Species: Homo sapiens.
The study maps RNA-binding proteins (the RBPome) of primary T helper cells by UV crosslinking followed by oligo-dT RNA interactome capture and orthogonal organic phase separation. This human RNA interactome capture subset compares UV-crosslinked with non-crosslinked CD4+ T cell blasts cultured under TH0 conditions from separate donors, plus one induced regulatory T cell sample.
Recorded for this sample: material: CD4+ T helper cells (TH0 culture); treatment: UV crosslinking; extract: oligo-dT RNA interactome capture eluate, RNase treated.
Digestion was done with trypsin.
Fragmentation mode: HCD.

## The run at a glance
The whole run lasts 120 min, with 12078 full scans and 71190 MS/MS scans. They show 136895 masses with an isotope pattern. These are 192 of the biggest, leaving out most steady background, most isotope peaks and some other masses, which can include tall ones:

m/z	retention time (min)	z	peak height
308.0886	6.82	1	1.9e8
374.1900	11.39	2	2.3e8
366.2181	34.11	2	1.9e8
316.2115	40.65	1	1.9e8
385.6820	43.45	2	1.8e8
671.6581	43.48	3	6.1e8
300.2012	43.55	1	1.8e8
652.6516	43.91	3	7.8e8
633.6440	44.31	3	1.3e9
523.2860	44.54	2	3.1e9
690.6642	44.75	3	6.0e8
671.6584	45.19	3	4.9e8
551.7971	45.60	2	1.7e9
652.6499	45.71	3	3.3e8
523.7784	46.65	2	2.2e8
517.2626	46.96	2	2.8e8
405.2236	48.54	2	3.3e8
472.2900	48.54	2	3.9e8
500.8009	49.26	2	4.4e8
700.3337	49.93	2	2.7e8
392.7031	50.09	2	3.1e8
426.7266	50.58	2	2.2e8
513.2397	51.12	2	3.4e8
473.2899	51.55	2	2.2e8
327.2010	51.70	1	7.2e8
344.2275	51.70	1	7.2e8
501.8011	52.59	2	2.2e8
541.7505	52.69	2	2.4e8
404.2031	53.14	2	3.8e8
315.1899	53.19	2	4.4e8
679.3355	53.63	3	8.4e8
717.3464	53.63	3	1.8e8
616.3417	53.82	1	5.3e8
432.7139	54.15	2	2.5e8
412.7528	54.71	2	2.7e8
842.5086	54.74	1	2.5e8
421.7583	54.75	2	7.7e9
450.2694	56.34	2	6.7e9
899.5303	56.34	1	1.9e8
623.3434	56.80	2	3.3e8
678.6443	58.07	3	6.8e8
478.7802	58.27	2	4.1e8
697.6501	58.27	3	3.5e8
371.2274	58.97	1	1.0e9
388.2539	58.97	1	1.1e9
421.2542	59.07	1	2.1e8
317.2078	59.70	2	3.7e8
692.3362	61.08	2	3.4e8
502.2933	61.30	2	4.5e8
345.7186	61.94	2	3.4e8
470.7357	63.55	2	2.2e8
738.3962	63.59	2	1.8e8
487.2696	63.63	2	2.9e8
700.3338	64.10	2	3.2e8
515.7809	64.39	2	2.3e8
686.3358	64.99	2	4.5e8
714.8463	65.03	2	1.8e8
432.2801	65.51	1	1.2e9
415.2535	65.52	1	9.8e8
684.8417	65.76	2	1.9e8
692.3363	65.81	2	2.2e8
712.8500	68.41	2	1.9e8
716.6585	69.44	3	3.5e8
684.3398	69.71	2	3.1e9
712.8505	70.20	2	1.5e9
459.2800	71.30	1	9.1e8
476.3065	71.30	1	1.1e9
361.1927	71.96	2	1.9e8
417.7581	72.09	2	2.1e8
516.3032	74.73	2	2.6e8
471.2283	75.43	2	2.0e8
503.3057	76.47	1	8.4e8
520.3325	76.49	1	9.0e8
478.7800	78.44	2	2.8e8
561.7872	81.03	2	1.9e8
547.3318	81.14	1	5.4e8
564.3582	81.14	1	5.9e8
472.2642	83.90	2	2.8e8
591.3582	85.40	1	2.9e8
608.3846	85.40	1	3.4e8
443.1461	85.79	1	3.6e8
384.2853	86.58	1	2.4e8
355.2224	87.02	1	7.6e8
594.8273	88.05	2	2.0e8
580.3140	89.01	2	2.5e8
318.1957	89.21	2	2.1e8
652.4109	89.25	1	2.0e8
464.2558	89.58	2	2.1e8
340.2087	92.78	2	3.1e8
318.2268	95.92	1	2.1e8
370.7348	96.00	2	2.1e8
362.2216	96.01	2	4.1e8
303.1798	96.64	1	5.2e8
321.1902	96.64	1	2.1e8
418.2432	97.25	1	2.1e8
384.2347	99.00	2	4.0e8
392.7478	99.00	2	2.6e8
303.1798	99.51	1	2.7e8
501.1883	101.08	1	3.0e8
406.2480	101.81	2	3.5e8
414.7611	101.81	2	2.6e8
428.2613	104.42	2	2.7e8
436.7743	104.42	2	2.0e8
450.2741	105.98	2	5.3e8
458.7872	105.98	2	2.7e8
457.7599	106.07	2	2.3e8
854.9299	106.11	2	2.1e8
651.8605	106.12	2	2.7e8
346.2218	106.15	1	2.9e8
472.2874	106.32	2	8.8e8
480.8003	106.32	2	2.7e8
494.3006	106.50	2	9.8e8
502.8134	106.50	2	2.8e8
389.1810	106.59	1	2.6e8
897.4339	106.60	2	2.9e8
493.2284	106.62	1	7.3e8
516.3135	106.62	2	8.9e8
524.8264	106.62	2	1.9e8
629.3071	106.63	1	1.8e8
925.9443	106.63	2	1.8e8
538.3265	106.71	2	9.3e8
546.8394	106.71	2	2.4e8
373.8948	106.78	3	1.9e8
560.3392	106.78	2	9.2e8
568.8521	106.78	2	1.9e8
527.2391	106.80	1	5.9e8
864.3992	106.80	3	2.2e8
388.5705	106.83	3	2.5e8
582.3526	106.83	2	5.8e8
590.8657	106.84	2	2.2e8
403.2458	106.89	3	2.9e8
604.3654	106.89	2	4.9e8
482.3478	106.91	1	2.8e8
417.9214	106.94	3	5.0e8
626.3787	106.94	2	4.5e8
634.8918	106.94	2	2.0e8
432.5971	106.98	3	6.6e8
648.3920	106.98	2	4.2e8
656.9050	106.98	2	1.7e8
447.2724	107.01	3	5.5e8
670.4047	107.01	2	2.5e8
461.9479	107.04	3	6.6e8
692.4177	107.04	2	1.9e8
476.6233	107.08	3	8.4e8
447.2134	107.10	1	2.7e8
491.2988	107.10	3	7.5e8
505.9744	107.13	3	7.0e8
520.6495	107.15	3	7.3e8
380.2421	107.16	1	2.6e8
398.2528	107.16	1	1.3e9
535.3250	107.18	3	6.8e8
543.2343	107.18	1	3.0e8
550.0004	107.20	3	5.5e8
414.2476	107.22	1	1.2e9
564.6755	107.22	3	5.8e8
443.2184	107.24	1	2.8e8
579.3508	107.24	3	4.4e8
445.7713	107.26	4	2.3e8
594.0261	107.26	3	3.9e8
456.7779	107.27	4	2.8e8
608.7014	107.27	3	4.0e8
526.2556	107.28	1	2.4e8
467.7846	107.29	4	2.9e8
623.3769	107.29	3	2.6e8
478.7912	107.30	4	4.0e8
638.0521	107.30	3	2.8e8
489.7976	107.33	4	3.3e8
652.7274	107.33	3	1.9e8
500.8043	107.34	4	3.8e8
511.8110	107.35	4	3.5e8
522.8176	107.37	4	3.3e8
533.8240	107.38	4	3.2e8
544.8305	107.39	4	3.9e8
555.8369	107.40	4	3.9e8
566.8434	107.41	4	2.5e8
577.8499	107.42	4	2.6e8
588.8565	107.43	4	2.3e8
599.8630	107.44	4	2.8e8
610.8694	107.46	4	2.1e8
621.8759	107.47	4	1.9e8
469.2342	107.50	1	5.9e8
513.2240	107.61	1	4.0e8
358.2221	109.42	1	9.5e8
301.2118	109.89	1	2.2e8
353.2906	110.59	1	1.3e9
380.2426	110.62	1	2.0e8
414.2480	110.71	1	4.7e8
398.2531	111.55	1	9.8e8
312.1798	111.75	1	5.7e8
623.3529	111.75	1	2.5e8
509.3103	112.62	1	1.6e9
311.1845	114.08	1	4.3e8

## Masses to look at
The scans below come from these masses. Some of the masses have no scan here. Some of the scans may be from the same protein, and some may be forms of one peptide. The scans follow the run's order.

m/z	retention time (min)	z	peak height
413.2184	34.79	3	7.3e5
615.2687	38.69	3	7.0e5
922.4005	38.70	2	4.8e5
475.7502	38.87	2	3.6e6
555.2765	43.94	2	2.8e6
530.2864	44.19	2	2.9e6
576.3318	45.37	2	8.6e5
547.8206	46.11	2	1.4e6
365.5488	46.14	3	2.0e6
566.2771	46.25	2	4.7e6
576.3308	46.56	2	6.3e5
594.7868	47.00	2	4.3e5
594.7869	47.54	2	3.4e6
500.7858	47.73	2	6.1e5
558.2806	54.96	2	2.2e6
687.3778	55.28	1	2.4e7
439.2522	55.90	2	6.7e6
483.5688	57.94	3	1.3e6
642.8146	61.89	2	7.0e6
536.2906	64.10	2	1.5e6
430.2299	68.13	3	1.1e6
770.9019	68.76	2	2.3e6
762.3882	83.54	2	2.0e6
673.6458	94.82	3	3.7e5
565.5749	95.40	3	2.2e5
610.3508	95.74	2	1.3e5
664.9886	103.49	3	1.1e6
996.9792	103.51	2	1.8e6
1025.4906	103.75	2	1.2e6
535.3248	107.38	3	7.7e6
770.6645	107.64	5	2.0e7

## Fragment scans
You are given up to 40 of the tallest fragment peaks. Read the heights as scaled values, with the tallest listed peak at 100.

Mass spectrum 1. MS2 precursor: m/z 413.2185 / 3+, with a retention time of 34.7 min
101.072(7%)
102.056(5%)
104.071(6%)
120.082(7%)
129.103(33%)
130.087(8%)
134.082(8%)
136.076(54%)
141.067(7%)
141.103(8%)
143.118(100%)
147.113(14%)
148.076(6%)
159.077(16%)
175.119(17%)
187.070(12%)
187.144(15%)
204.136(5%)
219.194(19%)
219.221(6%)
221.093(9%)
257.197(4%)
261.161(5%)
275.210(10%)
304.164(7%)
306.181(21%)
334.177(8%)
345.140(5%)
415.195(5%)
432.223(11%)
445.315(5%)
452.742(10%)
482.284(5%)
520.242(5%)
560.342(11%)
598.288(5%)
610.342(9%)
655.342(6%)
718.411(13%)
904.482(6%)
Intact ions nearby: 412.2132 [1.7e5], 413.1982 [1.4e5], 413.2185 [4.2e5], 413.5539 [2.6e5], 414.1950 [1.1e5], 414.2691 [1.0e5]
Match: (+57.02)-IYGESADAVKK, probability 0.65
From: RNA-binding protein FXR1 (FXR1, P51114), if the peptide is right
Labelled peaks:
101.072(7%) <?>
102.056(5%) <E immonium>
104.071(6%) <?>
120.082(7%) <?>
129.103(33%) <y1-H2O+>
130.087(8%) <y1-NH3+>
134.082(8%) <?>
136.076(54%) <Y immonium>
141.067(7%) <int SA-H2O>
141.103(8%) <?>
143.118(100%) <a1+>
147.113(14%) <y1+>
148.076(6%) <?>
159.077(16%) <int SA>
175.119(17%) <?>
187.070(12%) <int GE>
187.144(15%) <?>
204.136(5%) <?>
219.194(19%) <?>
219.221(6%) <?>
221.093(9%) <int YG>
257.197(4%) <y2-H2O+>
261.161(5%) <?>
275.210(10%) <y2+>
304.164(7%) <?>
306.181(21%) <a2+>
334.177(8%) <b2+>
345.140(5%) <int GESA>
415.195(5%) <?>
432.223(11%) <?>
445.315(5%) <y4+>
452.742(10%) <y9++>
482.284(5%) <?>
520.242(5%) <b4+>
560.342(11%) <y5+>
598.288(5%) <?>
610.342(9%) <?>
655.342(6%) <?>
718.411(13%) <y7+>
904.482(6%) <y9+>

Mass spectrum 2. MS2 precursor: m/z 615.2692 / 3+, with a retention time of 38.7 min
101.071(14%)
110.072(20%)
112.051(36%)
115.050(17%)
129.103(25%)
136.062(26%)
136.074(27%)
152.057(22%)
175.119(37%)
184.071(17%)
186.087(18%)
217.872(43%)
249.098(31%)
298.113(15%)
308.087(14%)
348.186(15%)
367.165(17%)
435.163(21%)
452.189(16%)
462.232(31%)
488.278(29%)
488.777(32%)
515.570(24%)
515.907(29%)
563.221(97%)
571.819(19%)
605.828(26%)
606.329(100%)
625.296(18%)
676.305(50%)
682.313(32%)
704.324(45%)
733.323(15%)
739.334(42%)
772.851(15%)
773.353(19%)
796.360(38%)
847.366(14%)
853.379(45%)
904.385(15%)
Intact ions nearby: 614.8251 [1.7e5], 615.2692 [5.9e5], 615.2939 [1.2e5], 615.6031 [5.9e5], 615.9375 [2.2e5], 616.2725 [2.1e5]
Match: (-17.03)-QHGEQLGGGGSGGGGYNNSK, probability 0.99
From: Pumilio homolog 1 (PUM1, Q14671)
Labelled peaks:
101.071(14%) <Q immonium>
110.072(20%) <H immonium>
112.051(36%) <?>
115.050(17%) <int GG>
129.103(25%) <y1-H2O+>
136.062(26%) <?>
136.074(27%) <Y immonium>
152.057(22%) <?>
175.119(37%) <?>
184.071(17%) <?>
186.087(18%) <?>
217.872(43%) <?>
249.098(31%) <b2+>
298.113(15%) <?>
308.087(14%) <?>
348.186(15%) <y3+>
367.165(17%) <b7++>
435.163(21%) <b4+>
452.189(16%) <int HGEQ>
462.232(31%) <y4+>
488.278(29%) <?>
488.777(32%) <?>
515.570(24%) <?>
515.907(29%) <?>
563.221(97%) <b5+>
571.819(19%) <?>
605.828(26%) <?>
606.329(100%) <?>
625.296(18%) <y5+>
676.305(50%) <b6+>
682.313(32%) <y6+>
704.324(45%) <?>
733.323(15%) <b7+>
739.334(42%) <y7+>
772.851(15%) <?>
773.353(19%) <?>
796.360(38%) <y8+>
847.366(14%) <b9+>
853.379(45%) <y9+>
904.385(15%) <b10+>

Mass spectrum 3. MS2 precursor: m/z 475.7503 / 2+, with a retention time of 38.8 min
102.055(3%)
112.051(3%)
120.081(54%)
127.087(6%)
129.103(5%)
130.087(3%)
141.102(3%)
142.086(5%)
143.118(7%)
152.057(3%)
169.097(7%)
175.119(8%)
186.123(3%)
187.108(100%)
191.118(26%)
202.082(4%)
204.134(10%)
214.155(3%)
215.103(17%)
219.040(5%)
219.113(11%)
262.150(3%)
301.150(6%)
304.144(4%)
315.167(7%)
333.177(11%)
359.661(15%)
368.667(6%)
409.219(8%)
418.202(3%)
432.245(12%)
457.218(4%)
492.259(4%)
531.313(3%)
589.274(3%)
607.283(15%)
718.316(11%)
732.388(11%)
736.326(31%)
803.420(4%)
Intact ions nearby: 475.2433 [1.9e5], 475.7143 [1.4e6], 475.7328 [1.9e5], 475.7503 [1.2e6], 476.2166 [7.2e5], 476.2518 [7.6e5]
Match: FASNVVE(+57.02)K, probability 0.60 or FASNVVEK(+57.02), probability 0.15
Too few site-determining ions to place the modification firmly.
From: Pumilio homolog 1 (PUM1, Q14671) (or a close relative), if the peptide is right
Labelled peaks, taking the likeliest candidate:
102.055(3%) <?>
112.051(3%) <?>
120.081(54%) <F immonium>
127.087(6%) <?>
129.103(5%) <y1-H2O+>
130.087(3%) <y1-NH3+>
141.102(3%) <?>
142.086(5%) <?>
143.118(7%) <?>
152.057(3%) <?>
169.097(7%) <?>
175.119(8%) <?>
186.123(3%) <?>
187.108(100%) <?>
191.118(26%) <a2+>
202.082(4%) <?>
204.134(10%) <?>
214.155(3%) <?>
215.103(17%) <?>
219.040(5%) <?>
219.113(11%) <b2+>
262.150(3%) <?>
301.150(6%) <int SNV>
304.144(4%) <?>
315.167(7%) <y2-H2O+>
333.177(11%) <y2+>
359.661(15%) <?>
368.667(6%) <?>
409.219(8%) <?>
418.202(3%) <?>
432.245(12%) <y3+>
457.218(4%) <?>
492.259(4%) <?>
531.313(3%) <y4+>
589.274(3%) <?>
607.283(15%) <?>
718.316(11%) <?>
732.388(11%) <y6+>
736.326(31%) <?>
803.420(4%) <y7+>

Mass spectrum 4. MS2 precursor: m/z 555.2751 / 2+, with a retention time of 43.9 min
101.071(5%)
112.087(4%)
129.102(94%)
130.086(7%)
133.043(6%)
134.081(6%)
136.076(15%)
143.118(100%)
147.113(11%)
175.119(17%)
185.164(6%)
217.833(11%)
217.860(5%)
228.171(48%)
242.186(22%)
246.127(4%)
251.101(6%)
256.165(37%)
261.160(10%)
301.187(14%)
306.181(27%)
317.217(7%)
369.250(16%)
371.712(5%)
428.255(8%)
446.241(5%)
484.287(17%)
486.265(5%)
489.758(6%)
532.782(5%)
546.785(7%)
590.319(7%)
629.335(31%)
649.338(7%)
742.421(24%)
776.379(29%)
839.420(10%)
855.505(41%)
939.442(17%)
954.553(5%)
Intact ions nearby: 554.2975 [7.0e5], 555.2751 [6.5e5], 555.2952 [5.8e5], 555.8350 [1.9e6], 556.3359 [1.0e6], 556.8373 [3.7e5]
Match: (+57.02)-IYGESADAVK, probability 0.75
From: RNA-binding protein FXR1 (FXR1, P51114), if the peptide is right
Labelled peaks:
101.071(5%) <?>
112.087(4%) <?>
129.102(94%) <y1-H2O+>
130.086(7%) <y1-NH3+>
133.043(6%) <?>
134.081(6%) <?>
136.076(15%) <Y immonium>
143.118(100%) <a1+>
147.113(11%) <y1+>
175.119(17%) <?>
185.164(6%) <?>
217.833(11%) <?>
217.860(5%) <?>
228.171(48%) <y2-H2O+>
242.186(22%) <?>
246.127(4%) <?>
251.101(6%) <?>
256.165(37%) <?>
261.160(10%) <?>
301.187(14%) <?>
306.181(27%) <a2+>
317.217(7%) <y3+>
369.250(16%) <?>
371.712(5%) <?>
428.255(8%) <?>
446.241(5%) <?>
484.287(17%) <?>
486.265(5%) <?>
489.758(6%) <?>
532.782(5%) <?>
546.785(7%) <?>
590.319(7%) <y6+>
629.335(31%) <?>
649.338(7%) <?>
742.421(24%) <?>
776.379(29%) <y8+>
839.420(10%) <?>
855.505(41%) <?>
939.442(17%) <y9+>
954.553(5%) <?>

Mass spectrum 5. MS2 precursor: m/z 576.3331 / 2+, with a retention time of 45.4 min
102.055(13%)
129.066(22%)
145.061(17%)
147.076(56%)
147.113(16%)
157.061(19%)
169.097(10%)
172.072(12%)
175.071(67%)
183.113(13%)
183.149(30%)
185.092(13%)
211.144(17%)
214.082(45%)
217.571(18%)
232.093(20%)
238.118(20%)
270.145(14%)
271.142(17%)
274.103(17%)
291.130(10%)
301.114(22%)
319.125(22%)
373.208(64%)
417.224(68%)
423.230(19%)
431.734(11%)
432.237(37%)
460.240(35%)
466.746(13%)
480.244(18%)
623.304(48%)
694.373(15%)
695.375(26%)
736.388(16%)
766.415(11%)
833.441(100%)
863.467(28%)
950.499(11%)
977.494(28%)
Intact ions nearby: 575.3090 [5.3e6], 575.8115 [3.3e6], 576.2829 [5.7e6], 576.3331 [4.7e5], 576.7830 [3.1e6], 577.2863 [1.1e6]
Match: no reliable match

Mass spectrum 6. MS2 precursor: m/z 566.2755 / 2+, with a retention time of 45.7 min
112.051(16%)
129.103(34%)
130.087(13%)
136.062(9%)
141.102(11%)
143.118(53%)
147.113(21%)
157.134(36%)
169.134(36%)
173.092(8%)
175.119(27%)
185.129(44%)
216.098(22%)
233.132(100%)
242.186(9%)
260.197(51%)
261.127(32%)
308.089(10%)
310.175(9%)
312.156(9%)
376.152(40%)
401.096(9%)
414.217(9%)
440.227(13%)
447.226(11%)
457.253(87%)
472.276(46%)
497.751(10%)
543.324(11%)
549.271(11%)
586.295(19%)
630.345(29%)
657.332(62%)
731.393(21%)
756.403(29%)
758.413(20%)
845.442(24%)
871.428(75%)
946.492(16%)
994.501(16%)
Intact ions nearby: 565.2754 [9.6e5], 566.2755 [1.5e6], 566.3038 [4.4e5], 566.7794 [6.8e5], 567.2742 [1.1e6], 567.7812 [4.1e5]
Match: M(+15.99)IDVAEPGQR, probability 0.99
From: Pumilio homolog 1 (PUM1, Q14671)
Labelled peaks:
112.051(16%) <?>
129.103(34%) <?>
130.087(13%) <?>
136.062(9%) <?>
141.102(11%) <?>
143.118(53%) <?>
147.113(21%) <?>
157.134(36%) <?>
169.134(36%) <?>
173.092(8%) <?>
175.119(27%) <y1+>
185.129(44%) <?>
216.098(22%) <?>
233.132(100%) <a2+>
242.186(9%) <?>
260.197(51%) <?>
261.127(32%) <b2+>
308.089(10%) <?>
310.175(9%) <?>
312.156(9%) <b3-CH4SO+>
376.152(40%) <b3+>
401.096(9%) <?>
414.217(9%) <?>
440.227(13%) <y4-NH3+>
447.226(11%) <?>
457.253(87%) <y4+>
472.276(46%) <?>
497.751(10%) <?>
543.324(11%) <?>
549.271(11%) <?>
586.295(19%) <y5+>
630.345(29%) <?>
657.332(62%) <y6+>
731.393(21%) <?>
756.403(29%) <y7+>
758.413(20%) <?>
845.442(24%) <?>
871.428(75%) <y8+>
946.492(16%) <?>
994.501(16%) <?>
Probably co-isolated: LATNTSAPDLK/2 at m/z 565.81, with 147.113 (y1+), 185.129 (b2+), 260.197 (y2+), 472.276 (y4+), 630.345 (y6+), 731.393 (y7+), 845.442 (y8+)

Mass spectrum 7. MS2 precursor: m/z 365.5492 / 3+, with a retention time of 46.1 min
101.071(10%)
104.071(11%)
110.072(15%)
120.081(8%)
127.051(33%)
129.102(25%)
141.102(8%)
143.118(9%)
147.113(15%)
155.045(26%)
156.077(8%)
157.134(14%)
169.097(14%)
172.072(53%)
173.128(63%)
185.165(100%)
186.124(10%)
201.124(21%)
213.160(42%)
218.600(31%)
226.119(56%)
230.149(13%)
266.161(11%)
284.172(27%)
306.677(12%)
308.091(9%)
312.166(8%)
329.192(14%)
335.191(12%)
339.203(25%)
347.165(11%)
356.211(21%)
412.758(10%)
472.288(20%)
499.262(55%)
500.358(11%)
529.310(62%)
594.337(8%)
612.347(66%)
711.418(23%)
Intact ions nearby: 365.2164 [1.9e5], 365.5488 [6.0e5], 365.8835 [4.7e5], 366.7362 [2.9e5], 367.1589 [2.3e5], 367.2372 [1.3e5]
Match: GNVLVLSQHK, probability 0.99
From: Pumilio homolog 1 (PUM1, Q14671)
Labelled peaks:
101.071(10%) <Q immonium>
104.071(11%) <?>
110.072(15%) <H immonium>
120.081(8%) <?>
127.051(33%) <?>
129.102(25%) <y1-H2O+>
141.102(8%) <?>
143.118(9%) <?>
147.113(15%) <y1+>
155.045(26%) <b2-NH3+>
156.077(8%) <?>
157.134(14%) <?>
169.097(14%) <?>
172.072(53%) <b2+>
173.128(63%) <?>
185.165(100%) <?>
186.124(10%) <?>
201.124(21%) <?>
213.160(42%) <?>
218.600(31%) <?>
226.119(56%) <?>
230.149(13%) <?>
266.161(11%) <y2-H2O+>
284.172(27%) <y2+>
306.677(12%) <y5++>
308.091(9%) <?>
312.166(8%) <?>
329.192(14%) <?>
335.191(12%) <?>
339.203(25%) <?>
347.165(11%) <?>
356.211(21%) <y6++>
412.758(10%) <y7++>
472.288(20%) <?>
499.262(55%) <y4+>
500.358(11%) <?>
529.310(62%) <?>
594.337(8%) <y5-H2O+>
612.347(66%) <y5+>
711.418(23%) <y6+>

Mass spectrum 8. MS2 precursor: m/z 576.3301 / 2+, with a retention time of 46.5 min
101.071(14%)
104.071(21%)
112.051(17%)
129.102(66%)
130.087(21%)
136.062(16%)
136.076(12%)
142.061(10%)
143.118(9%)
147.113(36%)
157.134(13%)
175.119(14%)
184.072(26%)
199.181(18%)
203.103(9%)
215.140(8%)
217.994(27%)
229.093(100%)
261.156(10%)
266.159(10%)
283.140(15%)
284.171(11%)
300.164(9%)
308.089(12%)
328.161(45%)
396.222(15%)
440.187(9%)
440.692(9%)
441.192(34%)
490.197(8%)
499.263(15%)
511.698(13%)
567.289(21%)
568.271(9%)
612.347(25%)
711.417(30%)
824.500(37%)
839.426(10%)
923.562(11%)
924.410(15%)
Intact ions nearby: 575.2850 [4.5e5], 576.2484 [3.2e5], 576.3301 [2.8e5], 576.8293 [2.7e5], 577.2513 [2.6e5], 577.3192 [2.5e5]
Compared with scan 7, the neutral mass is about 57.02 Da heavier. Shared peaks include that scan's y1+, y2+, y4+, y5+ and y6+. Moved by the same mass: that scan's b2+ to 229.093.
Match: (+57.02)-GNVLVLSQHK, probability 0.75
From: Pumilio homolog 1 (PUM1, Q14671), if the peptide is right
Labelled peaks:
101.071(14%) <Q immonium>
104.071(21%) <?>
112.051(17%) <?>
129.102(66%) <y1-H2O+>
130.087(21%) <y1-NH3+>
136.062(16%) <?>
136.076(12%) <?>
142.061(10%) <?>
143.118(9%) <?>
147.113(36%) <y1+>
157.134(13%) <?>
175.119(14%) <?>
184.072(26%) <?>
199.181(18%) <?>
203.103(9%) <?>
215.140(8%) <?>
217.994(27%) <?>
229.093(100%) <b2+>
261.156(10%) <?>
266.159(10%) <y2-H2O+>
283.140(15%) <?>
284.171(11%) <y2+>
300.164(9%) <a3+>
308.089(12%) <?>
328.161(45%) <b3+>
396.222(15%) <?>
440.187(9%) <?>
440.692(9%) <?>
441.192(34%) <?>
490.197(8%) <?>
499.263(15%) <y4+>
511.698(13%) <?>
567.289(21%) <?>
568.271(9%) <?>
612.347(25%) <y5+>
711.417(30%) <y6+>
824.500(37%) <y7+>
839.426(10%) <?>
923.562(11%) <y8+>
924.410(15%) <?>

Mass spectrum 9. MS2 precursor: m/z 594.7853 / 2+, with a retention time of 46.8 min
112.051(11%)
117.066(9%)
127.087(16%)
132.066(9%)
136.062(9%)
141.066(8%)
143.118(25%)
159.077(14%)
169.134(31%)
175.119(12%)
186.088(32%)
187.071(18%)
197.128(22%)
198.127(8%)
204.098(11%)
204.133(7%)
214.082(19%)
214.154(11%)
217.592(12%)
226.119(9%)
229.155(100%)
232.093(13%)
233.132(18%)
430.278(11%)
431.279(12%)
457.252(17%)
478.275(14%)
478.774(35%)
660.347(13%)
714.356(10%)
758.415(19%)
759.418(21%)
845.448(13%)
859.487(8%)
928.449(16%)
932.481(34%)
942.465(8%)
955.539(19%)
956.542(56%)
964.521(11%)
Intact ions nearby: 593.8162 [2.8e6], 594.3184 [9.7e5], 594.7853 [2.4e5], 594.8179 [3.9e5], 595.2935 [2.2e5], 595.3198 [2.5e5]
Match: M(+15.99)IDVAE(+57.02)PGQR, probability 0.35
From: Pumilio homolog 1 (PUM1, Q14671), if the peptide is right
Labelled peaks:
112.051(11%) <?>
117.066(9%) <?>
127.087(16%) <?>
132.066(9%) <?>
136.062(9%) <?>
141.066(8%) <?>
143.118(25%) <?>
159.077(14%) <?>
169.134(31%) <?>
175.119(12%) <y1+>
186.088(32%) <?>
187.071(18%) <?>
197.128(22%) <b2-CH4SO+>
198.127(8%) <?>
204.098(11%) <?>
204.133(7%) <?>
214.082(19%) <?>
214.154(11%) <?>
217.592(12%) <?>
226.119(9%) <?>
229.155(100%) <?>
232.093(13%) <?>
233.132(18%) <a2+>
430.278(11%) <?>
431.279(12%) <?>
457.252(17%) <y4+>
478.275(14%) <?>
478.774(35%) <?>
660.347(13%) <?>
714.356(10%) <y6+>
758.415(19%) <?>
759.418(21%) <?>
845.448(13%) <?>
859.487(8%) <?>
928.449(16%) <y8+>
932.481(34%) <?>
942.465(8%) <?>
955.539(19%) <?>
956.542(56%) <?>
964.521(11%) <?>

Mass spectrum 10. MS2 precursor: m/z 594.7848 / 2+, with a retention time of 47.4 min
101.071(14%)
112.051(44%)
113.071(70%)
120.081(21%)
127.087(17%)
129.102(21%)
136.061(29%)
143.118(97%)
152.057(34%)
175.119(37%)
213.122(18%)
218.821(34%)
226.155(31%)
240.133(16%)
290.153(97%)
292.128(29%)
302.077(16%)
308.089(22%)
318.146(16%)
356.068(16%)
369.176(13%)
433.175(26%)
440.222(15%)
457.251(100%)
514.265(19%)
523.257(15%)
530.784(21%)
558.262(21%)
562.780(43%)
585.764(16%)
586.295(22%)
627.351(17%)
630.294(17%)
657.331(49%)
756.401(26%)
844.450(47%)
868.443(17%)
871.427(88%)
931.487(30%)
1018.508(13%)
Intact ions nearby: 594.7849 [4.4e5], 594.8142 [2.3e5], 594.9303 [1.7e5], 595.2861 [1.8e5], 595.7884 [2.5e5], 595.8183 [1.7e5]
Relative to scan 6, the neutral mass is about 57.02 Da heavier. Shared peaks include that scan's y1+, y4+, y5+, y6+, y7+ and y8+. Shifted by that mass: that scan's b2+ to 318.146, b3+ to 433.175.
Match: (+57.02)-M(+15.99)IDVAEPGQR, probability 0.60
From: Pumilio homolog 1 (PUM1, Q14671), if the peptide is right
Labelled peaks:
101.071(14%) <Q immonium>
112.051(44%) <?>
113.071(70%) <?>
120.081(21%) <?>
127.087(17%) <?>
129.102(21%) <?>
136.061(29%) <?>
143.118(97%) <?>
152.057(34%) <?>
175.119(37%) <y1+>
213.122(18%) <?>
218.821(34%) <?>
226.155(31%) <?>
240.133(16%) <?>
290.153(97%) <a2+>
292.128(29%) <?>
302.077(16%) <?>
308.089(22%) <?>
318.146(16%) <b2+>
356.068(16%) <?>
369.176(13%) <b3-CH4SO+>
433.175(26%) <b3+>
440.222(15%) <y4-NH3+>
457.251(100%) <y4+>
514.265(19%) <?>
523.257(15%) <?>
530.784(21%) <?>
558.262(21%) <?>
562.780(43%) <?>
585.764(16%) <?>
586.295(22%) <y5+>
627.351(17%) <?>
630.294(17%) <?>
657.331(49%) <y6+>
756.401(26%) <y7+>
844.450(47%) <?>
868.443(17%) <?>
871.427(88%) <y8+>
931.487(30%) <?>
1018.508(13%) <?>

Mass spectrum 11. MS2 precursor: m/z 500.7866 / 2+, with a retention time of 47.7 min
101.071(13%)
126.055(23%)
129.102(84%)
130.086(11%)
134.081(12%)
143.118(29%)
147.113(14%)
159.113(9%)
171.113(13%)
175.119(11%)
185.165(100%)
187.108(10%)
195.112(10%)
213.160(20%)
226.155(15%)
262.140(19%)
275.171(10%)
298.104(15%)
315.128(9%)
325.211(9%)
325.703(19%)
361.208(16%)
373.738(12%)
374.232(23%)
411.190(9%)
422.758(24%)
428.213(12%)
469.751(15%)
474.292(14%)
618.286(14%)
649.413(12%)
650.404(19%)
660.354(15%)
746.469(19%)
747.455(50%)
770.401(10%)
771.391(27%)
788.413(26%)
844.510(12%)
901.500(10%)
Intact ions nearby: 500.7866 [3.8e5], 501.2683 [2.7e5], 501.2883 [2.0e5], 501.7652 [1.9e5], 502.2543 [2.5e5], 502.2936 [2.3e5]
Match: VIQE(+57.02)IVDK, probability 0.90
From: RNA-binding protein FXR1 (FXR1, P51114) (or a close relative)
Labelled peaks:
101.071(13%) <Q immonium>
126.055(23%) <?>
129.102(84%) <y1-H2O+>
130.086(11%) <y1-NH3+>
134.081(12%) <?>
143.118(29%) <?>
147.113(14%) <y1+>
159.113(9%) <?>
171.113(13%) <?>
175.119(11%) <?>
185.165(100%) <a2+>
187.108(10%) <?>
195.112(10%) <?>
213.160(20%) <b2+>
226.155(15%) <?>
262.140(19%) <y2+>
275.171(10%) <?>
298.104(15%) <?>
315.128(9%) <?>
325.211(9%) <?>
325.703(19%) <?>
361.208(16%) <y3+>
373.738(12%) <?>
374.232(23%) <?>
411.190(9%) <?>
422.758(24%) <?>
428.213(12%) <int IQE(+57.02)>
469.751(15%) <?>
474.292(14%) <y4+>
618.286(14%) <?>
649.413(12%) <?>
650.404(19%) <?>
660.354(15%) <y5+>
746.469(19%) <?>
747.455(50%) <?>
770.401(10%) <y6-H2O+>
771.391(27%) <y6-NH3+>
788.413(26%) <y6+>
844.510(12%) <?>
901.500(10%) <y7+>

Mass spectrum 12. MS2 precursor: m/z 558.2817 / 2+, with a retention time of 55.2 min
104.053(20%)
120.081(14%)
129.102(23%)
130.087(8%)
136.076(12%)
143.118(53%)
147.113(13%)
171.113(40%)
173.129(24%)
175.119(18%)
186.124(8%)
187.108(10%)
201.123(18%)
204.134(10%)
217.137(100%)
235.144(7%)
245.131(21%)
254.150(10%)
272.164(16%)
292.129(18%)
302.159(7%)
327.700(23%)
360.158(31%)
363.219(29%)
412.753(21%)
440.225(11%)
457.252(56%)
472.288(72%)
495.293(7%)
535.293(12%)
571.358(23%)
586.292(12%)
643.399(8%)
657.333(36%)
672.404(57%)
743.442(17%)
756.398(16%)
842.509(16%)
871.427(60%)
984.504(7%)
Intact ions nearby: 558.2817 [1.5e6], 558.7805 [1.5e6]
Compared with scan 6, this peptide measures about 15.99 Da lighter. Shared peaks include scan 6's y1+, y4+, y5+, y6+, y7+ and y8+. Moved by the same mass: scan 6's b3+ to 360.158.
Match: MIDVAEPGQR, probability 0.99
From: Pumilio homolog 1 (PUM1, Q14671)
Labelled peaks:
104.053(20%) <M immonium>
120.081(14%) <?>
129.102(23%) <?>
130.087(8%) <?>
136.076(12%) <?>
143.118(53%) <int VA-CO>
147.113(13%) <?>
171.113(40%) <int VA>
173.129(24%) <?>
175.119(18%) <y1+>
186.124(8%) <?>
187.108(10%) <?>
201.123(18%) <?>
204.134(10%) <?>
217.137(100%) <a2+>
235.144(7%) <?>
245.131(21%) <b2+>
254.150(10%) <?>
272.164(16%) <?>
292.129(18%) <?>
302.159(7%) <?>
327.700(23%) <?>
360.158(31%) <b3+>
363.219(29%) <?>
412.753(21%) <?>
440.225(11%) <y4-NH3+>
457.252(56%) <y4+>
472.288(72%) <?>
495.293(7%) <?>
535.293(12%) <?>
571.358(23%) <?>
586.292(12%) <y5+>
643.399(8%) <?>
657.333(36%) <y6+>
672.404(57%) <?>
743.442(17%) <?>
756.398(16%) <y7+>
842.509(16%) <?>
871.427(60%) <y8+>
984.504(7%) <y9+>

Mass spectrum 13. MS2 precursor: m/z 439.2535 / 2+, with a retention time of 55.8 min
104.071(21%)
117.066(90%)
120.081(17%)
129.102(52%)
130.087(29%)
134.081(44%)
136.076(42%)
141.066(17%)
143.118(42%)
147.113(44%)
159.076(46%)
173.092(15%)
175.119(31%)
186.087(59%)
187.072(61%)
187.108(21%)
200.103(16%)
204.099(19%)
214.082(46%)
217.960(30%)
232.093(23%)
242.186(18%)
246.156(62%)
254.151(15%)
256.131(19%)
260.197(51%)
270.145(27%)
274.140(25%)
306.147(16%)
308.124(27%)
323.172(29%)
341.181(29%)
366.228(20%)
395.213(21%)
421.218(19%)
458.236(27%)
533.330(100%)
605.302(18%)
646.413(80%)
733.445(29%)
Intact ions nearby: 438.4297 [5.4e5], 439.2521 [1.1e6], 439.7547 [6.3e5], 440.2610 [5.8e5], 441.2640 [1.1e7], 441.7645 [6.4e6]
Match: (+57.02)-SSISSVLK, probability 0.90
From: RNA-binding protein FXR1 (FXR1, P51114) (or a close relative)
Labelled peaks:
104.071(21%) <?>
117.066(90%) <a1+>
120.081(17%) <?>
129.102(52%) <y1-H2O+>
130.087(29%) <y1-NH3+>
134.081(44%) <?>
136.076(42%) <?>
141.066(17%) <?>
143.118(42%) <?>
147.113(44%) <y1+>
159.076(46%) <?>
173.092(15%) <?>
175.119(31%) <?>
186.087(59%) <?>
187.072(61%) <?>
187.108(21%) <?>
200.103(16%) <?>
204.099(19%) <a2+>
214.082(46%) <b2-H2O+>
217.960(30%) <?>
232.093(23%) <b2+>
242.186(18%) <y2-H2O+>
246.156(62%) <?>
254.151(15%) <?>
256.131(19%) <int SSV-H2O>
260.197(51%) <y2+>
270.145(27%) <?>
274.140(25%) <int SSV>
306.147(16%) <?>
308.124(27%) <?>
323.172(29%) <?>
341.181(29%) <?>
366.228(20%) <?>
395.213(21%) <?>
421.218(19%) <?>
458.236(27%) <?>
533.330(100%) <y5+>
605.302(18%) <?>
646.413(80%) <y6+>
733.445(29%) <y7+>

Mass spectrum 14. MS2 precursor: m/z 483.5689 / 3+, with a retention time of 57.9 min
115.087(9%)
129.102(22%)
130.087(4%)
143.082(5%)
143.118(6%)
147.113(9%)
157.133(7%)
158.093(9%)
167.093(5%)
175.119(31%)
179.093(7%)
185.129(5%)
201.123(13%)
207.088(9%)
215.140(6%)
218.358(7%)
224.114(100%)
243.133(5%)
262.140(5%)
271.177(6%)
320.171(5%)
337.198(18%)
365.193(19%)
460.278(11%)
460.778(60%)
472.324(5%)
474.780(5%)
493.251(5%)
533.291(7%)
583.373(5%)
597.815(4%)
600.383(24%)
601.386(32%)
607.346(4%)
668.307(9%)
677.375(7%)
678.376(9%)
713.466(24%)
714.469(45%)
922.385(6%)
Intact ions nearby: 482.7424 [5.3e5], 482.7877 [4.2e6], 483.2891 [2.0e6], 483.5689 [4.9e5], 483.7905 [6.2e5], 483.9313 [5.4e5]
Match: LGDLKEEGDVMDK, probability 0.90
From: Pumilio homolog 1 (PUM1, Q14671)
Labelled peaks:
115.087(9%) <?>
129.102(22%) <y1-H2O+>
130.087(4%) <y1-NH3+>
143.082(5%) <?>
143.118(6%) <a2+>
147.113(9%) <y1+>
157.133(7%) <?>
158.093(9%) <?>
167.093(5%) <?>
175.119(31%) <?>
179.093(7%) <?>
185.129(5%) <?>
201.123(13%) <?>
207.088(9%) <?>
215.140(6%) <?>
218.358(7%) <?>
224.114(100%) <?>
243.133(5%) <?>
262.140(5%) <y2+>
271.177(6%) <?>
320.171(5%) <b6-NH3++>
337.198(18%) <?>
365.193(19%) <?>
460.278(11%) <?>
460.778(60%) <?>
472.324(5%) <?>
474.780(5%) <?>
493.251(5%) <?>
533.291(7%) <?>
583.373(5%) <?>
597.815(4%) <?>
600.383(24%) <?>
601.386(32%) <?>
607.346(4%) <?>
668.307(9%) <y12++>
677.375(7%) <?>
678.376(9%) <?>
713.466(24%) <?>
714.469(45%) <?>
922.385(6%) <y8+>

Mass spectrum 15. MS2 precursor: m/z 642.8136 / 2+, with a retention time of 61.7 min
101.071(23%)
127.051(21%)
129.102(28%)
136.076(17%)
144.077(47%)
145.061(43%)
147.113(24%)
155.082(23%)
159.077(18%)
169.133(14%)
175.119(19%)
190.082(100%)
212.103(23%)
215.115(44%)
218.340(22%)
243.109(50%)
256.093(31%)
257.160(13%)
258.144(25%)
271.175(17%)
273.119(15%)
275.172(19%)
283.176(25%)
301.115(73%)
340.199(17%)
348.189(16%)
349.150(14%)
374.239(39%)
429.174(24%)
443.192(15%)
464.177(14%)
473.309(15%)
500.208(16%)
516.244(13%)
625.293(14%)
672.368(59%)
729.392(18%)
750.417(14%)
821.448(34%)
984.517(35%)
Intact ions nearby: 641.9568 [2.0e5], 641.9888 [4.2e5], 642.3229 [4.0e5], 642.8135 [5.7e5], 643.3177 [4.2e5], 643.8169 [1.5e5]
Match: (+57.02)-DQYANYVVQK, probability 0.60 or D(+57.02)QYANYVVQK, probability 0.15
Too few site-determining ions to place the modification firmly.
From: Pumilio homolog 1 (PUM1, Q14671) (or a close relative), if the peptide is right
Labelled peaks, taking the likeliest candidate:
101.071(23%) <Q immonium>
127.051(21%) <?>
129.102(28%) <y1-H2O+>
136.076(17%) <Y immonium>
144.077(47%) <?>
145.061(43%) <a1+>
147.113(24%) <y1+>
155.082(23%) <?>
159.077(18%) <?>
169.133(14%) <?>
175.119(19%) <?>
190.082(100%) <?>
212.103(23%) <?>
215.115(44%) <?>
218.340(22%) <?>
243.109(50%) <?>
256.093(31%) <?>
257.160(13%) <y2-H2O+>
258.144(25%) <y2-NH3+>
271.175(17%) <?>
273.119(15%) <a2+>
275.172(19%) <y2+>
283.176(25%) <?>
301.115(73%) <b2+>
340.199(17%) <?>
348.189(16%) <?>
349.150(14%) <int YAN>
374.239(39%) <y3+>
429.174(24%) <?>
443.192(15%) <?>
464.177(14%) <b3+>
473.309(15%) <y4+>
500.208(16%) <?>
516.244(13%) <?>
625.293(14%) <?>
672.368(59%) <?>
729.392(18%) <?>
750.417(14%) <y6+>
821.448(34%) <y7+>
984.517(35%) <y8+>

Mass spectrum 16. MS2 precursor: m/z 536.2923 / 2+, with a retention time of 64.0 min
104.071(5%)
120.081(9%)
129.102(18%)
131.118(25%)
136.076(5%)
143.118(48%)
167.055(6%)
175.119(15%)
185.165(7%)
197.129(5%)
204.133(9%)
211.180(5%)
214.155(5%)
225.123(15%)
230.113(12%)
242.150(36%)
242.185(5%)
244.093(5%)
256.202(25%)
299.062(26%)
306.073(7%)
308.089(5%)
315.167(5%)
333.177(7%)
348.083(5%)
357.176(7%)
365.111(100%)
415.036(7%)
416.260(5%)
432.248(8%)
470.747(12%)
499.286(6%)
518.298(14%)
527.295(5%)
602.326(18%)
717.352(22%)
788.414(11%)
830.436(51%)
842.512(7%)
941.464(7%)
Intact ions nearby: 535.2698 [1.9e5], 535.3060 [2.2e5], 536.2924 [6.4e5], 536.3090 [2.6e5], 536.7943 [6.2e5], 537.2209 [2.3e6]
Match: LQIDE(+57.02)QLR, probability 0.70
From: RNA-binding protein FXR1 (FXR1, P51114) (or a close relative), if the peptide is right
Labelled peaks:
104.071(5%) <?>
120.081(9%) <?>
129.102(18%) <?>
131.118(25%) <?>
136.076(5%) <?>
143.118(48%) <?>
167.055(6%) <?>
175.119(15%) <y1+>
185.165(7%) <?>
197.129(5%) <?>
204.133(9%) <?>
211.180(5%) <?>
214.155(5%) <a2+>
225.123(15%) <b2-NH3+>
230.113(12%) <?>
242.150(36%) <b2+>
242.185(5%) <?>
244.093(5%) <?>
256.202(25%) <?>
299.062(26%) <?>
306.073(7%) <?>
308.089(5%) <?>
315.167(5%) <?>
333.177(7%) <?>
348.083(5%) <?>
357.176(7%) <int QID>
365.111(100%) <?>
415.036(7%) <?>
416.260(5%) <y3+>
432.248(8%) <?>
470.747(12%) <y7-H2O++>
499.286(6%) <?>
518.298(14%) <?>
527.295(5%) <?>
602.326(18%) <y4+>
717.352(22%) <y5+>
788.414(11%) <?>
830.436(51%) <y6+>
842.512(7%) <?>
941.464(7%) <y7-NH3+>

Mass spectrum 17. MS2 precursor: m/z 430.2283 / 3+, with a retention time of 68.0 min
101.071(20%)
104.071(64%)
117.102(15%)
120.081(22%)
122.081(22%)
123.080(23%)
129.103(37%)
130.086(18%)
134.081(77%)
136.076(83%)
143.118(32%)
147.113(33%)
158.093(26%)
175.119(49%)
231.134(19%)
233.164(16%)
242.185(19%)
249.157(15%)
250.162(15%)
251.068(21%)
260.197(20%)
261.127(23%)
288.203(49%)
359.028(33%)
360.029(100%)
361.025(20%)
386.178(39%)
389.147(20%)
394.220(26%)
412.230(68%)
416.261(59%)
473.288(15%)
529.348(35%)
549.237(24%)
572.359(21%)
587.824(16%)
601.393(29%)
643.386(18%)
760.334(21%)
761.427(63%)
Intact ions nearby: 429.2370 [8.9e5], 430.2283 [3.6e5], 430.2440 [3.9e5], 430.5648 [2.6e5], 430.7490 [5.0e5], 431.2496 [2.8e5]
Match: NN(+0.98)RYPNLQLR, probability 0.60 or N(+0.98)NRYPNLQLR, probability 0.40
Too few site-determining ions to place the modification firmly.
From: Pumilio homolog 1 (PUM1, Q14671)
Labelled peaks, taking the likeliest candidate:
101.071(20%) <Q immonium>
104.071(64%) <?>
117.102(15%) <?>
120.081(22%) <?>
122.081(22%) <?>
123.080(23%) <?>
129.103(37%) <?>
130.086(18%) <?>
134.081(77%) <?>
136.076(83%) <Y immonium>
143.118(32%) <?>
147.113(33%) <?>
158.093(26%) <y1-NH3+>
175.119(49%) <y1+>
231.134(19%) <?>
233.164(16%) <?>
242.185(19%) <?>
249.157(15%) <?>
250.162(15%) <?>
251.068(21%) <?>
260.197(20%) <?>
261.127(23%) <?>
288.203(49%) <y2+>
359.028(33%) <?>
360.029(100%) <?>
361.025(20%) <?>
386.178(39%) <b3+>
389.147(20%) <?>
394.220(26%) <?>
412.230(68%) <?>
416.261(59%) <y3+>
473.288(15%) <?>
529.348(35%) <y4+>
549.237(24%) <b4+>
572.359(21%) <?>
587.824(16%) <y9++>
601.393(29%) <?>
643.386(18%) <y5+>
760.334(21%) <b6+>
761.427(63%) <?>

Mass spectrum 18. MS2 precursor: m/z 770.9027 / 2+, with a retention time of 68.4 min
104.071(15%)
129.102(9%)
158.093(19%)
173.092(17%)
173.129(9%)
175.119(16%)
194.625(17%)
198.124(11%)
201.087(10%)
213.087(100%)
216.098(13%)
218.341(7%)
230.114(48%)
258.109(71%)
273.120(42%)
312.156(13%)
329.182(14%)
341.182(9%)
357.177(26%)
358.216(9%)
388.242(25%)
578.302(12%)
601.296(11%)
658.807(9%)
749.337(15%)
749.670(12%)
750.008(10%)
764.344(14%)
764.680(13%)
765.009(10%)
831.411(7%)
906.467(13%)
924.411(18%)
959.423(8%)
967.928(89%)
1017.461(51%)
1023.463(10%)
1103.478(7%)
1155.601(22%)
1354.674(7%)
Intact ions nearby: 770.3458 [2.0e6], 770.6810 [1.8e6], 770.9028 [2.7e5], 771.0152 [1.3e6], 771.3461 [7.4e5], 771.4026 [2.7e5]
Match: TNGLPVQNGIDADVK, probability 0.90
From: Pumilio homolog 1 (PUM1, Q14671)
Labelled peaks:
104.071(15%) <?>
129.102(9%) <y1-H2O+>
158.093(19%) <?>
173.092(17%) <?>
173.129(9%) <?>
175.119(16%) <?>
194.625(17%) <?>
198.124(11%) <?>
201.087(10%) <?>
213.087(100%) <?>
216.098(13%) <b2+>
218.341(7%) <?>
230.114(48%) <?>
258.109(71%) <?>
273.120(42%) <b3+>
312.156(13%) <?>
329.182(14%) <?>
341.182(9%) <?>
357.177(26%) <?>
358.216(9%) <?>
388.242(25%) <?>
578.302(12%) <y11++>
601.296(11%) <?>
658.807(9%) <?>
749.337(15%) <?>
749.670(12%) <?>
750.008(10%) <?>
764.344(14%) <?>
764.680(13%) <?>
765.009(10%) <?>
831.411(7%) <y8+>
906.467(13%) <?>
924.411(18%) <?>
959.423(8%) <?>
967.928(89%) <?>
1017.461(51%) <?>
1023.463(10%) <?>
1103.478(7%) <?>
1155.601(22%) <y11+>
1354.674(7%) <?>

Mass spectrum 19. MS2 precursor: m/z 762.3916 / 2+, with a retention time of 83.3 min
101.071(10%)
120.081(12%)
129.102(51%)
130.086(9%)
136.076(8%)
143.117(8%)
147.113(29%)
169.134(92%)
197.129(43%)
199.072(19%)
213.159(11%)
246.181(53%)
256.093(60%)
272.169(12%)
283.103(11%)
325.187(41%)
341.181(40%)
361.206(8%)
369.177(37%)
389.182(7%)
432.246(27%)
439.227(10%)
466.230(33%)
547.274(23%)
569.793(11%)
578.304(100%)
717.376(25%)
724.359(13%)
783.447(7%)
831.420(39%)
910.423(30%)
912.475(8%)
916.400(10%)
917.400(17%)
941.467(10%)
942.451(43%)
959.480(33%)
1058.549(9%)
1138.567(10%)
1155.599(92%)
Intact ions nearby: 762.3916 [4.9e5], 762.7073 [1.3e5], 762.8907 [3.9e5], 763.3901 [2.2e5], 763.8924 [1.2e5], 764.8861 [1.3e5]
Against scan 18, the neutral mass is about 17.02 Da lighter. Recurring here: that scan's y8+, y11+ and y11++. Moved by the same mass: scan 18's b2+ to 199.072, b3+ to 256.093.
Match: TN(-17.03)GLPVQNGIDADVK, probability 0.75
From: Pumilio homolog 1 (PUM1, Q14671), if the peptide is right
Labelled peaks:
101.071(10%) <Q immonium>
120.081(12%) <?>
129.102(51%) <y1-H2O+>
130.086(9%) <y1-NH3+>
136.076(8%) <?>
143.117(8%) <?>
147.113(29%) <y1+>
169.134(92%) <int PV-CO>
197.129(43%) <int PV>
199.072(19%) <b2+>
213.159(11%) <?>
246.181(53%) <y2+>
256.093(60%) <b3+>
272.169(12%) <?>
283.103(11%) <?>
325.187(41%) <int PVQ>
341.181(40%) <a4+>
361.206(8%) <y3+>
369.177(37%) <b4+>
389.182(7%) <?>
432.246(27%) <y4+>
439.227(10%) <?>
466.230(33%) <b5+>
547.274(23%) <y5+>
569.793(11%) <y11-NH3++>
578.304(100%) <y11++>
717.376(25%) <y7+>
724.359(13%) <?>
783.447(7%) <?>
831.420(39%) <y8+>
910.423(30%) <?>
912.475(8%) <?>
916.400(10%) <?>
917.400(17%) <?>
941.467(10%) <y9-H2O+>
942.451(43%) <y9-NH3+>
959.480(33%) <y9+>
1058.549(9%) <y10+>
1138.567(10%) <y11-NH3+>
1155.599(92%) <y11+>

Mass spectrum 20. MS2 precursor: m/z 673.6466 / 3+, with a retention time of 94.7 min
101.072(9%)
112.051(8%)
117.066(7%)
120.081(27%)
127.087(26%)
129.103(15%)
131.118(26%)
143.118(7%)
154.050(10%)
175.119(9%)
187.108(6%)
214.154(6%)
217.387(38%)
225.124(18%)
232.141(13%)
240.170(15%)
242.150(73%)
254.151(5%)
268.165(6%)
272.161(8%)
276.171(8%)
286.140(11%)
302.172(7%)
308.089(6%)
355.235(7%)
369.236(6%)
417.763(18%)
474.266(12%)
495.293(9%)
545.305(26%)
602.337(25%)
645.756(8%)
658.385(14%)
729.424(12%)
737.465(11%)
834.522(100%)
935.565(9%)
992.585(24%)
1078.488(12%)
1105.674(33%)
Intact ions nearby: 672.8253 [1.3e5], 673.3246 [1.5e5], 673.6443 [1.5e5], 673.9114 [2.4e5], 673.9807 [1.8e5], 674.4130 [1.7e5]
Match: (+57.02)-SM(+15.99)DELNHDFQALALEGR, probability 0.15 or SM(+15.99)DELNH(+57.02)DFQALALEGR, probability 0.10
Too few site-determining ions to place the modification firmly.
From: Pumilio homolog 1 (PUM1, Q14671), if the peptide is right
Labelled peaks, taking the likeliest candidate:
101.072(9%) <Q immonium>
112.051(8%) <?>
117.066(7%) <a1+>
120.081(27%) <F immonium>
127.087(26%) <?>
129.103(15%) <?>
131.118(26%) <?>
143.118(7%) <?>
154.050(10%) <?>
175.119(9%) <y1+>
187.108(6%) <?>
214.154(6%) <?>
217.387(38%) <?>
225.124(18%) <?>
232.141(13%) <y2+>
240.170(15%) <?>
242.150(73%) <?>
254.151(5%) <?>
268.165(6%) <?>
272.161(8%) <?>
276.171(8%) <?>
286.140(11%) <?>
302.172(7%) <?>
308.089(6%) <?>
355.235(7%) <?>
369.236(6%) <?>
417.763(18%) <?>
474.266(12%) <y4+>
495.293(9%) <?>
545.305(26%) <y5+>
602.337(25%) <?>
645.756(8%) <b10++>
658.385(14%) <y6+>
729.424(12%) <y7+>
737.465(11%) <?>
834.522(100%) <?>
935.565(9%) <?>
992.585(24%) <?>
1078.488(12%) <?>
1105.674(33%) <?>

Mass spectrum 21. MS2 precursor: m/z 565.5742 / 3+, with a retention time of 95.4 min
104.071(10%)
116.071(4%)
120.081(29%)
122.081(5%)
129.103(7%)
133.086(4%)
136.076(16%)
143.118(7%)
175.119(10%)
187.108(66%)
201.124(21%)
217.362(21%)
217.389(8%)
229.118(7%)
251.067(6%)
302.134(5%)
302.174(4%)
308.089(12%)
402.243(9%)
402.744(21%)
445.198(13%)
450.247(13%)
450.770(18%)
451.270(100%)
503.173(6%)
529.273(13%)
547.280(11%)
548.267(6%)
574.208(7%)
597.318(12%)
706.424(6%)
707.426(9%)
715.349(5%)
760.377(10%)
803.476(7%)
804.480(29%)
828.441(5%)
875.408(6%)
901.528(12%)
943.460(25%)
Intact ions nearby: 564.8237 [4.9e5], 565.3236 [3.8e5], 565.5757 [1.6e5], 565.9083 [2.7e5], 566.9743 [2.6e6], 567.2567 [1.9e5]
Match: (+57.02)-SQDDAM(+15.99)VDYFFQR, probability 0.65
From: Pumilio homolog 1 (PUM1, Q14671), if the peptide is right
Labelled peaks:
104.071(10%) <?>
116.071(4%) <?>
120.081(29%) <F immonium>
122.081(5%) <?>
129.103(7%) <?>
133.086(4%) <?>
136.076(16%) <Y immonium>
143.118(7%) <?>
175.119(10%) <y1+>
187.108(66%) <?>
201.124(21%) <?>
217.362(21%) <?>
217.389(8%) <?>
229.118(7%) <?>
251.067(6%) <?>
302.134(5%) <?>
302.174(4%) <?>
308.089(12%) <?>
402.243(9%) <?>
402.744(21%) <?>
445.198(13%) <?>
450.247(13%) <y3+>
450.770(18%) <?>
451.270(100%) <?>
503.173(6%) <b4+>
529.273(13%) <?>
547.280(11%) <?>
548.267(6%) <?>
574.208(7%) <b5+>
597.318(12%) <y4+>
706.424(6%) <?>
707.426(9%) <?>
715.349(5%) <?>
760.377(10%) <y5+>
803.476(7%) <?>
804.480(29%) <?>
828.441(5%) <?>
875.408(6%) <y6+>
901.528(12%) <?>
943.460(25%) <?>

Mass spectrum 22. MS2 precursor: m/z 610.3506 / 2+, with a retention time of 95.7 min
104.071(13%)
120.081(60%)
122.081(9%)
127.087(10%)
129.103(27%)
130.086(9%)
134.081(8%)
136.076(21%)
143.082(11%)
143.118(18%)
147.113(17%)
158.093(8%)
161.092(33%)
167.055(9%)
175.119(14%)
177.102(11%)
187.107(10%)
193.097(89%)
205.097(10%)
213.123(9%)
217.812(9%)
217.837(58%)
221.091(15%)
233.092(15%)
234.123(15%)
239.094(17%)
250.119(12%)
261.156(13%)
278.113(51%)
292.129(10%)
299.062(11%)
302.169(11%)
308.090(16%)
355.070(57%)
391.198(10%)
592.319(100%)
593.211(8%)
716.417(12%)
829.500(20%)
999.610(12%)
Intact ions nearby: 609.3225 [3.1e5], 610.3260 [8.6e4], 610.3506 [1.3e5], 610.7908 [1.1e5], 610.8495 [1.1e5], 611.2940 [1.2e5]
Match: (+57.02)-YGIIEEVVIK, probability 0.85
From: Putative RNA-binding protein 15B (RBM15B, Q8NDT2)
Labelled peaks:
104.071(13%) <?>
120.081(60%) <?>
122.081(9%) <?>
127.087(10%) <?>
129.103(27%) <y1-H2O+>
130.086(9%) <y1-NH3+>
134.081(8%) <?>
136.076(21%) <Y immonium>
143.082(11%) <?>
143.118(18%) <?>
147.113(17%) <y1+>
158.093(8%) <?>
161.092(33%) <?>
167.055(9%) <?>
175.119(14%) <?>
177.102(11%) <?>
187.107(10%) <?>
193.097(89%) <a1+>
205.097(10%) <?>
213.123(9%) <?>
217.812(9%) <?>
217.837(58%) <?>
221.091(15%) <b1+>
233.092(15%) <?>
234.123(15%) <?>
239.094(17%) <?>
250.119(12%) <a2+>
261.156(13%) <?>
278.113(51%) <b2+>
292.129(10%) <?>
299.062(11%) <?>
302.169(11%) <?>
308.090(16%) <?>
355.070(57%) <?>
391.198(10%) <b3+>
592.319(100%) <?>
593.211(8%) <?>
716.417(12%) <y6+>
829.500(20%) <y7+>
999.610(12%) <y9+>

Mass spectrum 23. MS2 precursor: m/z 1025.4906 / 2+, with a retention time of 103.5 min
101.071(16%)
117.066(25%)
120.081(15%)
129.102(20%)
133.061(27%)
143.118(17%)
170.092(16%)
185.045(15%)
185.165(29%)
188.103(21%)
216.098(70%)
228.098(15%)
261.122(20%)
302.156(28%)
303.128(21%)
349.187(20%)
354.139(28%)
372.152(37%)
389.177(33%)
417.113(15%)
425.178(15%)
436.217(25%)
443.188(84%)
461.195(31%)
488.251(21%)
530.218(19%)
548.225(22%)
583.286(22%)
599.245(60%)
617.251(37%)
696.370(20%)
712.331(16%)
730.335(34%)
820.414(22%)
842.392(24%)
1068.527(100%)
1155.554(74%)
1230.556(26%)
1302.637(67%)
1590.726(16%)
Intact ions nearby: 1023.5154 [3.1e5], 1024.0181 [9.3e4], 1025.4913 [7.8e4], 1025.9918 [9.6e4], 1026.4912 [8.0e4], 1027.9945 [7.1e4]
Match: (+57.02)-SASSASSLFSPSSTLFSSSR, probability 0.75
From: Pumilio homolog 1 (PUM1, Q14671), if the peptide is right
Labelled peaks:
101.071(16%) <?>
117.066(25%) <a1+>
120.081(15%) <F immonium>
129.102(20%) <?>
133.061(27%) <?>
143.118(17%) <?>
170.092(16%) <?>
185.045(15%) <?>
185.165(29%) <?>
188.103(21%) <a2+>
216.098(70%) <b2+>
228.098(15%) <?>
261.122(20%) <?>
302.156(28%) <?>
303.128(21%) <b3+>
349.187(20%) <y3+>
354.139(28%) <?>
372.152(37%) <b4-H2O+>
389.177(33%) <?>
417.113(15%) <?>
425.178(15%) <?>
436.217(25%) <y4+>
443.188(84%) <b5-H2O+>
461.195(31%) <b5+>
488.251(21%) <?>
530.218(19%) <b6-H2O+>
548.225(22%) <b6+>
583.286(22%) <y5+>
599.245(60%) <?>
617.251(37%) <b7-H2O+>
696.370(20%) <y6+>
712.331(16%) <?>
730.335(34%) <b8-H2O+>
820.414(22%) <?>
842.392(24%) <?>
1068.527(100%) <y10+>
1155.554(74%) <y11+>
1230.556(26%) <?>
1302.637(67%) <y12+>
1590.726(16%) <?>

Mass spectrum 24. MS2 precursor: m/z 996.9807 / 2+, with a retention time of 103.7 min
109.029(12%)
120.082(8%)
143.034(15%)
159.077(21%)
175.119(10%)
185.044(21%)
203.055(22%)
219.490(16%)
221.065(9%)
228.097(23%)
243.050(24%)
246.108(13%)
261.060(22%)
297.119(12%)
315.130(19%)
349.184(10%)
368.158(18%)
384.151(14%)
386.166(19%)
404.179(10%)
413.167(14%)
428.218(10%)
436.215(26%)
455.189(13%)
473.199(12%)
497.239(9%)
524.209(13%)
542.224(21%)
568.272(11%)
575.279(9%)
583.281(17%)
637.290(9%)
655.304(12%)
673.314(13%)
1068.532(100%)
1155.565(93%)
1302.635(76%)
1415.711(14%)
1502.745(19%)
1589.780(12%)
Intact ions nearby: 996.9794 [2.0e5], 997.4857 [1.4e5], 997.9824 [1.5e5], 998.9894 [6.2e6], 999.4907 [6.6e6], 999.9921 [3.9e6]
Match: SASSASSLFSPSSTLFSSSR, probability 0.99
From: Pumilio homolog 1 (PUM1, Q14671)
Labelled peaks:
109.029(12%) <?>
120.082(8%) <F immonium>
143.034(15%) <?>
159.077(21%) <b2+>
175.119(10%) <y1+>
185.044(21%) <?>
203.055(22%) <?>
219.490(16%) <?>
221.065(9%) <?>
228.097(23%) <b3-H2O+>
243.050(24%) <?>
246.108(13%) <b3+>
261.060(22%) <?>
297.119(12%) <?>
315.130(19%) <b4-H2O+>
349.184(10%) <y3+>
368.158(18%) <?>
384.151(14%) <?>
386.166(19%) <b5-H2O+>
404.179(10%) <b5+>
413.167(14%) <?>
428.218(10%) <?>
436.215(26%) <y4+>
455.189(13%) <?>
473.199(12%) <b6-H2O+>
497.239(9%) <?>
524.209(13%) <?>
542.224(21%) <?>
568.272(11%) <?>
575.279(9%) <?>
583.281(17%) <y5+>
637.290(9%) <?>
655.304(12%) <?>
673.314(13%) <b8-H2O+>
1068.532(100%) <y10+>
1155.565(93%) <y11+>
1302.635(76%) <y12+>
1415.711(14%) <y13+>
1502.745(19%) <y14+>
1589.780(12%) <y15+>

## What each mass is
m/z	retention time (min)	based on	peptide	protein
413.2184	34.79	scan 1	(+57.02)-IYGESADAVKK (uncertain)	FXR1, if the peptide is right
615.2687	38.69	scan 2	(-17.03)-QHGEQLGGGGSGGGGYNNSK	PUM1
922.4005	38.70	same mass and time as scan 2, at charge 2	(-17.03)-QHGEQLGGGGSGGGGYNNSK	PUM1
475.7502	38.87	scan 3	FASNVVE(+57.02)K (uncertain)	PUM1 (or a close relative), if the peptide is right
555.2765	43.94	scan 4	(+57.02)-IYGESADAVK (uncertain)	FXR1, if the peptide is right
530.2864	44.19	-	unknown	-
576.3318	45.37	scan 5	unknown	-
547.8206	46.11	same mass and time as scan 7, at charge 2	GNVLVLSQHK	PUM1
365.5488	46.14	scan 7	GNVLVLSQHK	PUM1
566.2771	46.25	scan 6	M(+15.99)IDVAEPGQR	PUM1
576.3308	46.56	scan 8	(+57.02)-GNVLVLSQHK (uncertain)	PUM1, if the peptide is right
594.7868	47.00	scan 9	M(+15.99)IDVAE(+57.02)PGQR (only a guess)	PUM1, if the peptide is right
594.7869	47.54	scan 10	(+57.02)-M(+15.99)IDVAEPGQR (uncertain)	PUM1, if the peptide is right
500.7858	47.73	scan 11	VIQE(+57.02)IVDK	FXR1 (or a close relative)
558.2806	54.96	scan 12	MIDVAEPGQR	PUM1
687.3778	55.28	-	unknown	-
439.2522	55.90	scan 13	(+57.02)-SSISSVLK	FXR1 (or a close relative)
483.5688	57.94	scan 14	LGDLKEEGDVMDK	PUM1
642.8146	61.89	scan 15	(+57.02)-DQYANYVVQK (uncertain)	PUM1 (or a close relative), if the peptide is right
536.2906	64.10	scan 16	LQIDE(+57.02)QLR (uncertain)	FXR1 (or a close relative), if the peptide is right
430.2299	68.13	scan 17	NN(+0.98)RYPNLQLR (site uncertain)	PUM1
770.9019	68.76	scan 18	TNGLPVQNGIDADVK	PUM1
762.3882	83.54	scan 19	TN(-17.03)GLPVQNGIDADVK (uncertain)	PUM1, if the peptide is right
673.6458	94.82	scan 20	(+57.02)-SM(+15.99)DELNHDFQALALEGR (only a guess)	PUM1, if the peptide is right
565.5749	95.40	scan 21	(+57.02)-SQDDAM(+15.99)VDYFFQR (uncertain)	PUM1, if the peptide is right
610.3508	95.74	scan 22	(+57.02)-YGIIEEVVIK	RBM15B
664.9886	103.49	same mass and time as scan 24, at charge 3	SASSASSLFSPSSTLFSSSR	PUM1
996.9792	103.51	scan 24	SASSASSLFSPSSTLFSSSR	PUM1
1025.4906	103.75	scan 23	(+57.02)-SASSASSLFSPSSTLFSSSR (uncertain)	PUM1, if the peptide is right
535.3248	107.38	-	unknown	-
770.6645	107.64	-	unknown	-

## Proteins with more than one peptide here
- Scans 2, 6, 7, 12, 14, 17, 18 and 24: 7 peptides of Pumilio homolog 1 (PUM1, Q14671). These scans cover residues 88-107, 266-293, 797-816, 838-847, 1067-1076 and 1128-1137 of its 1186 residues. Scans 3, 8, 9, 10, 15, 19, 20, 21 and 23 may belong here too.
- Scans 11 and 13: 2 peptides of RNA-binding protein FXR1 (FXR1, P51114). These scans cover residues 303-310 and 463-470 of its 621 residues. Each could also come from a close relative. Scans 1, 4 and 16 may belong here too.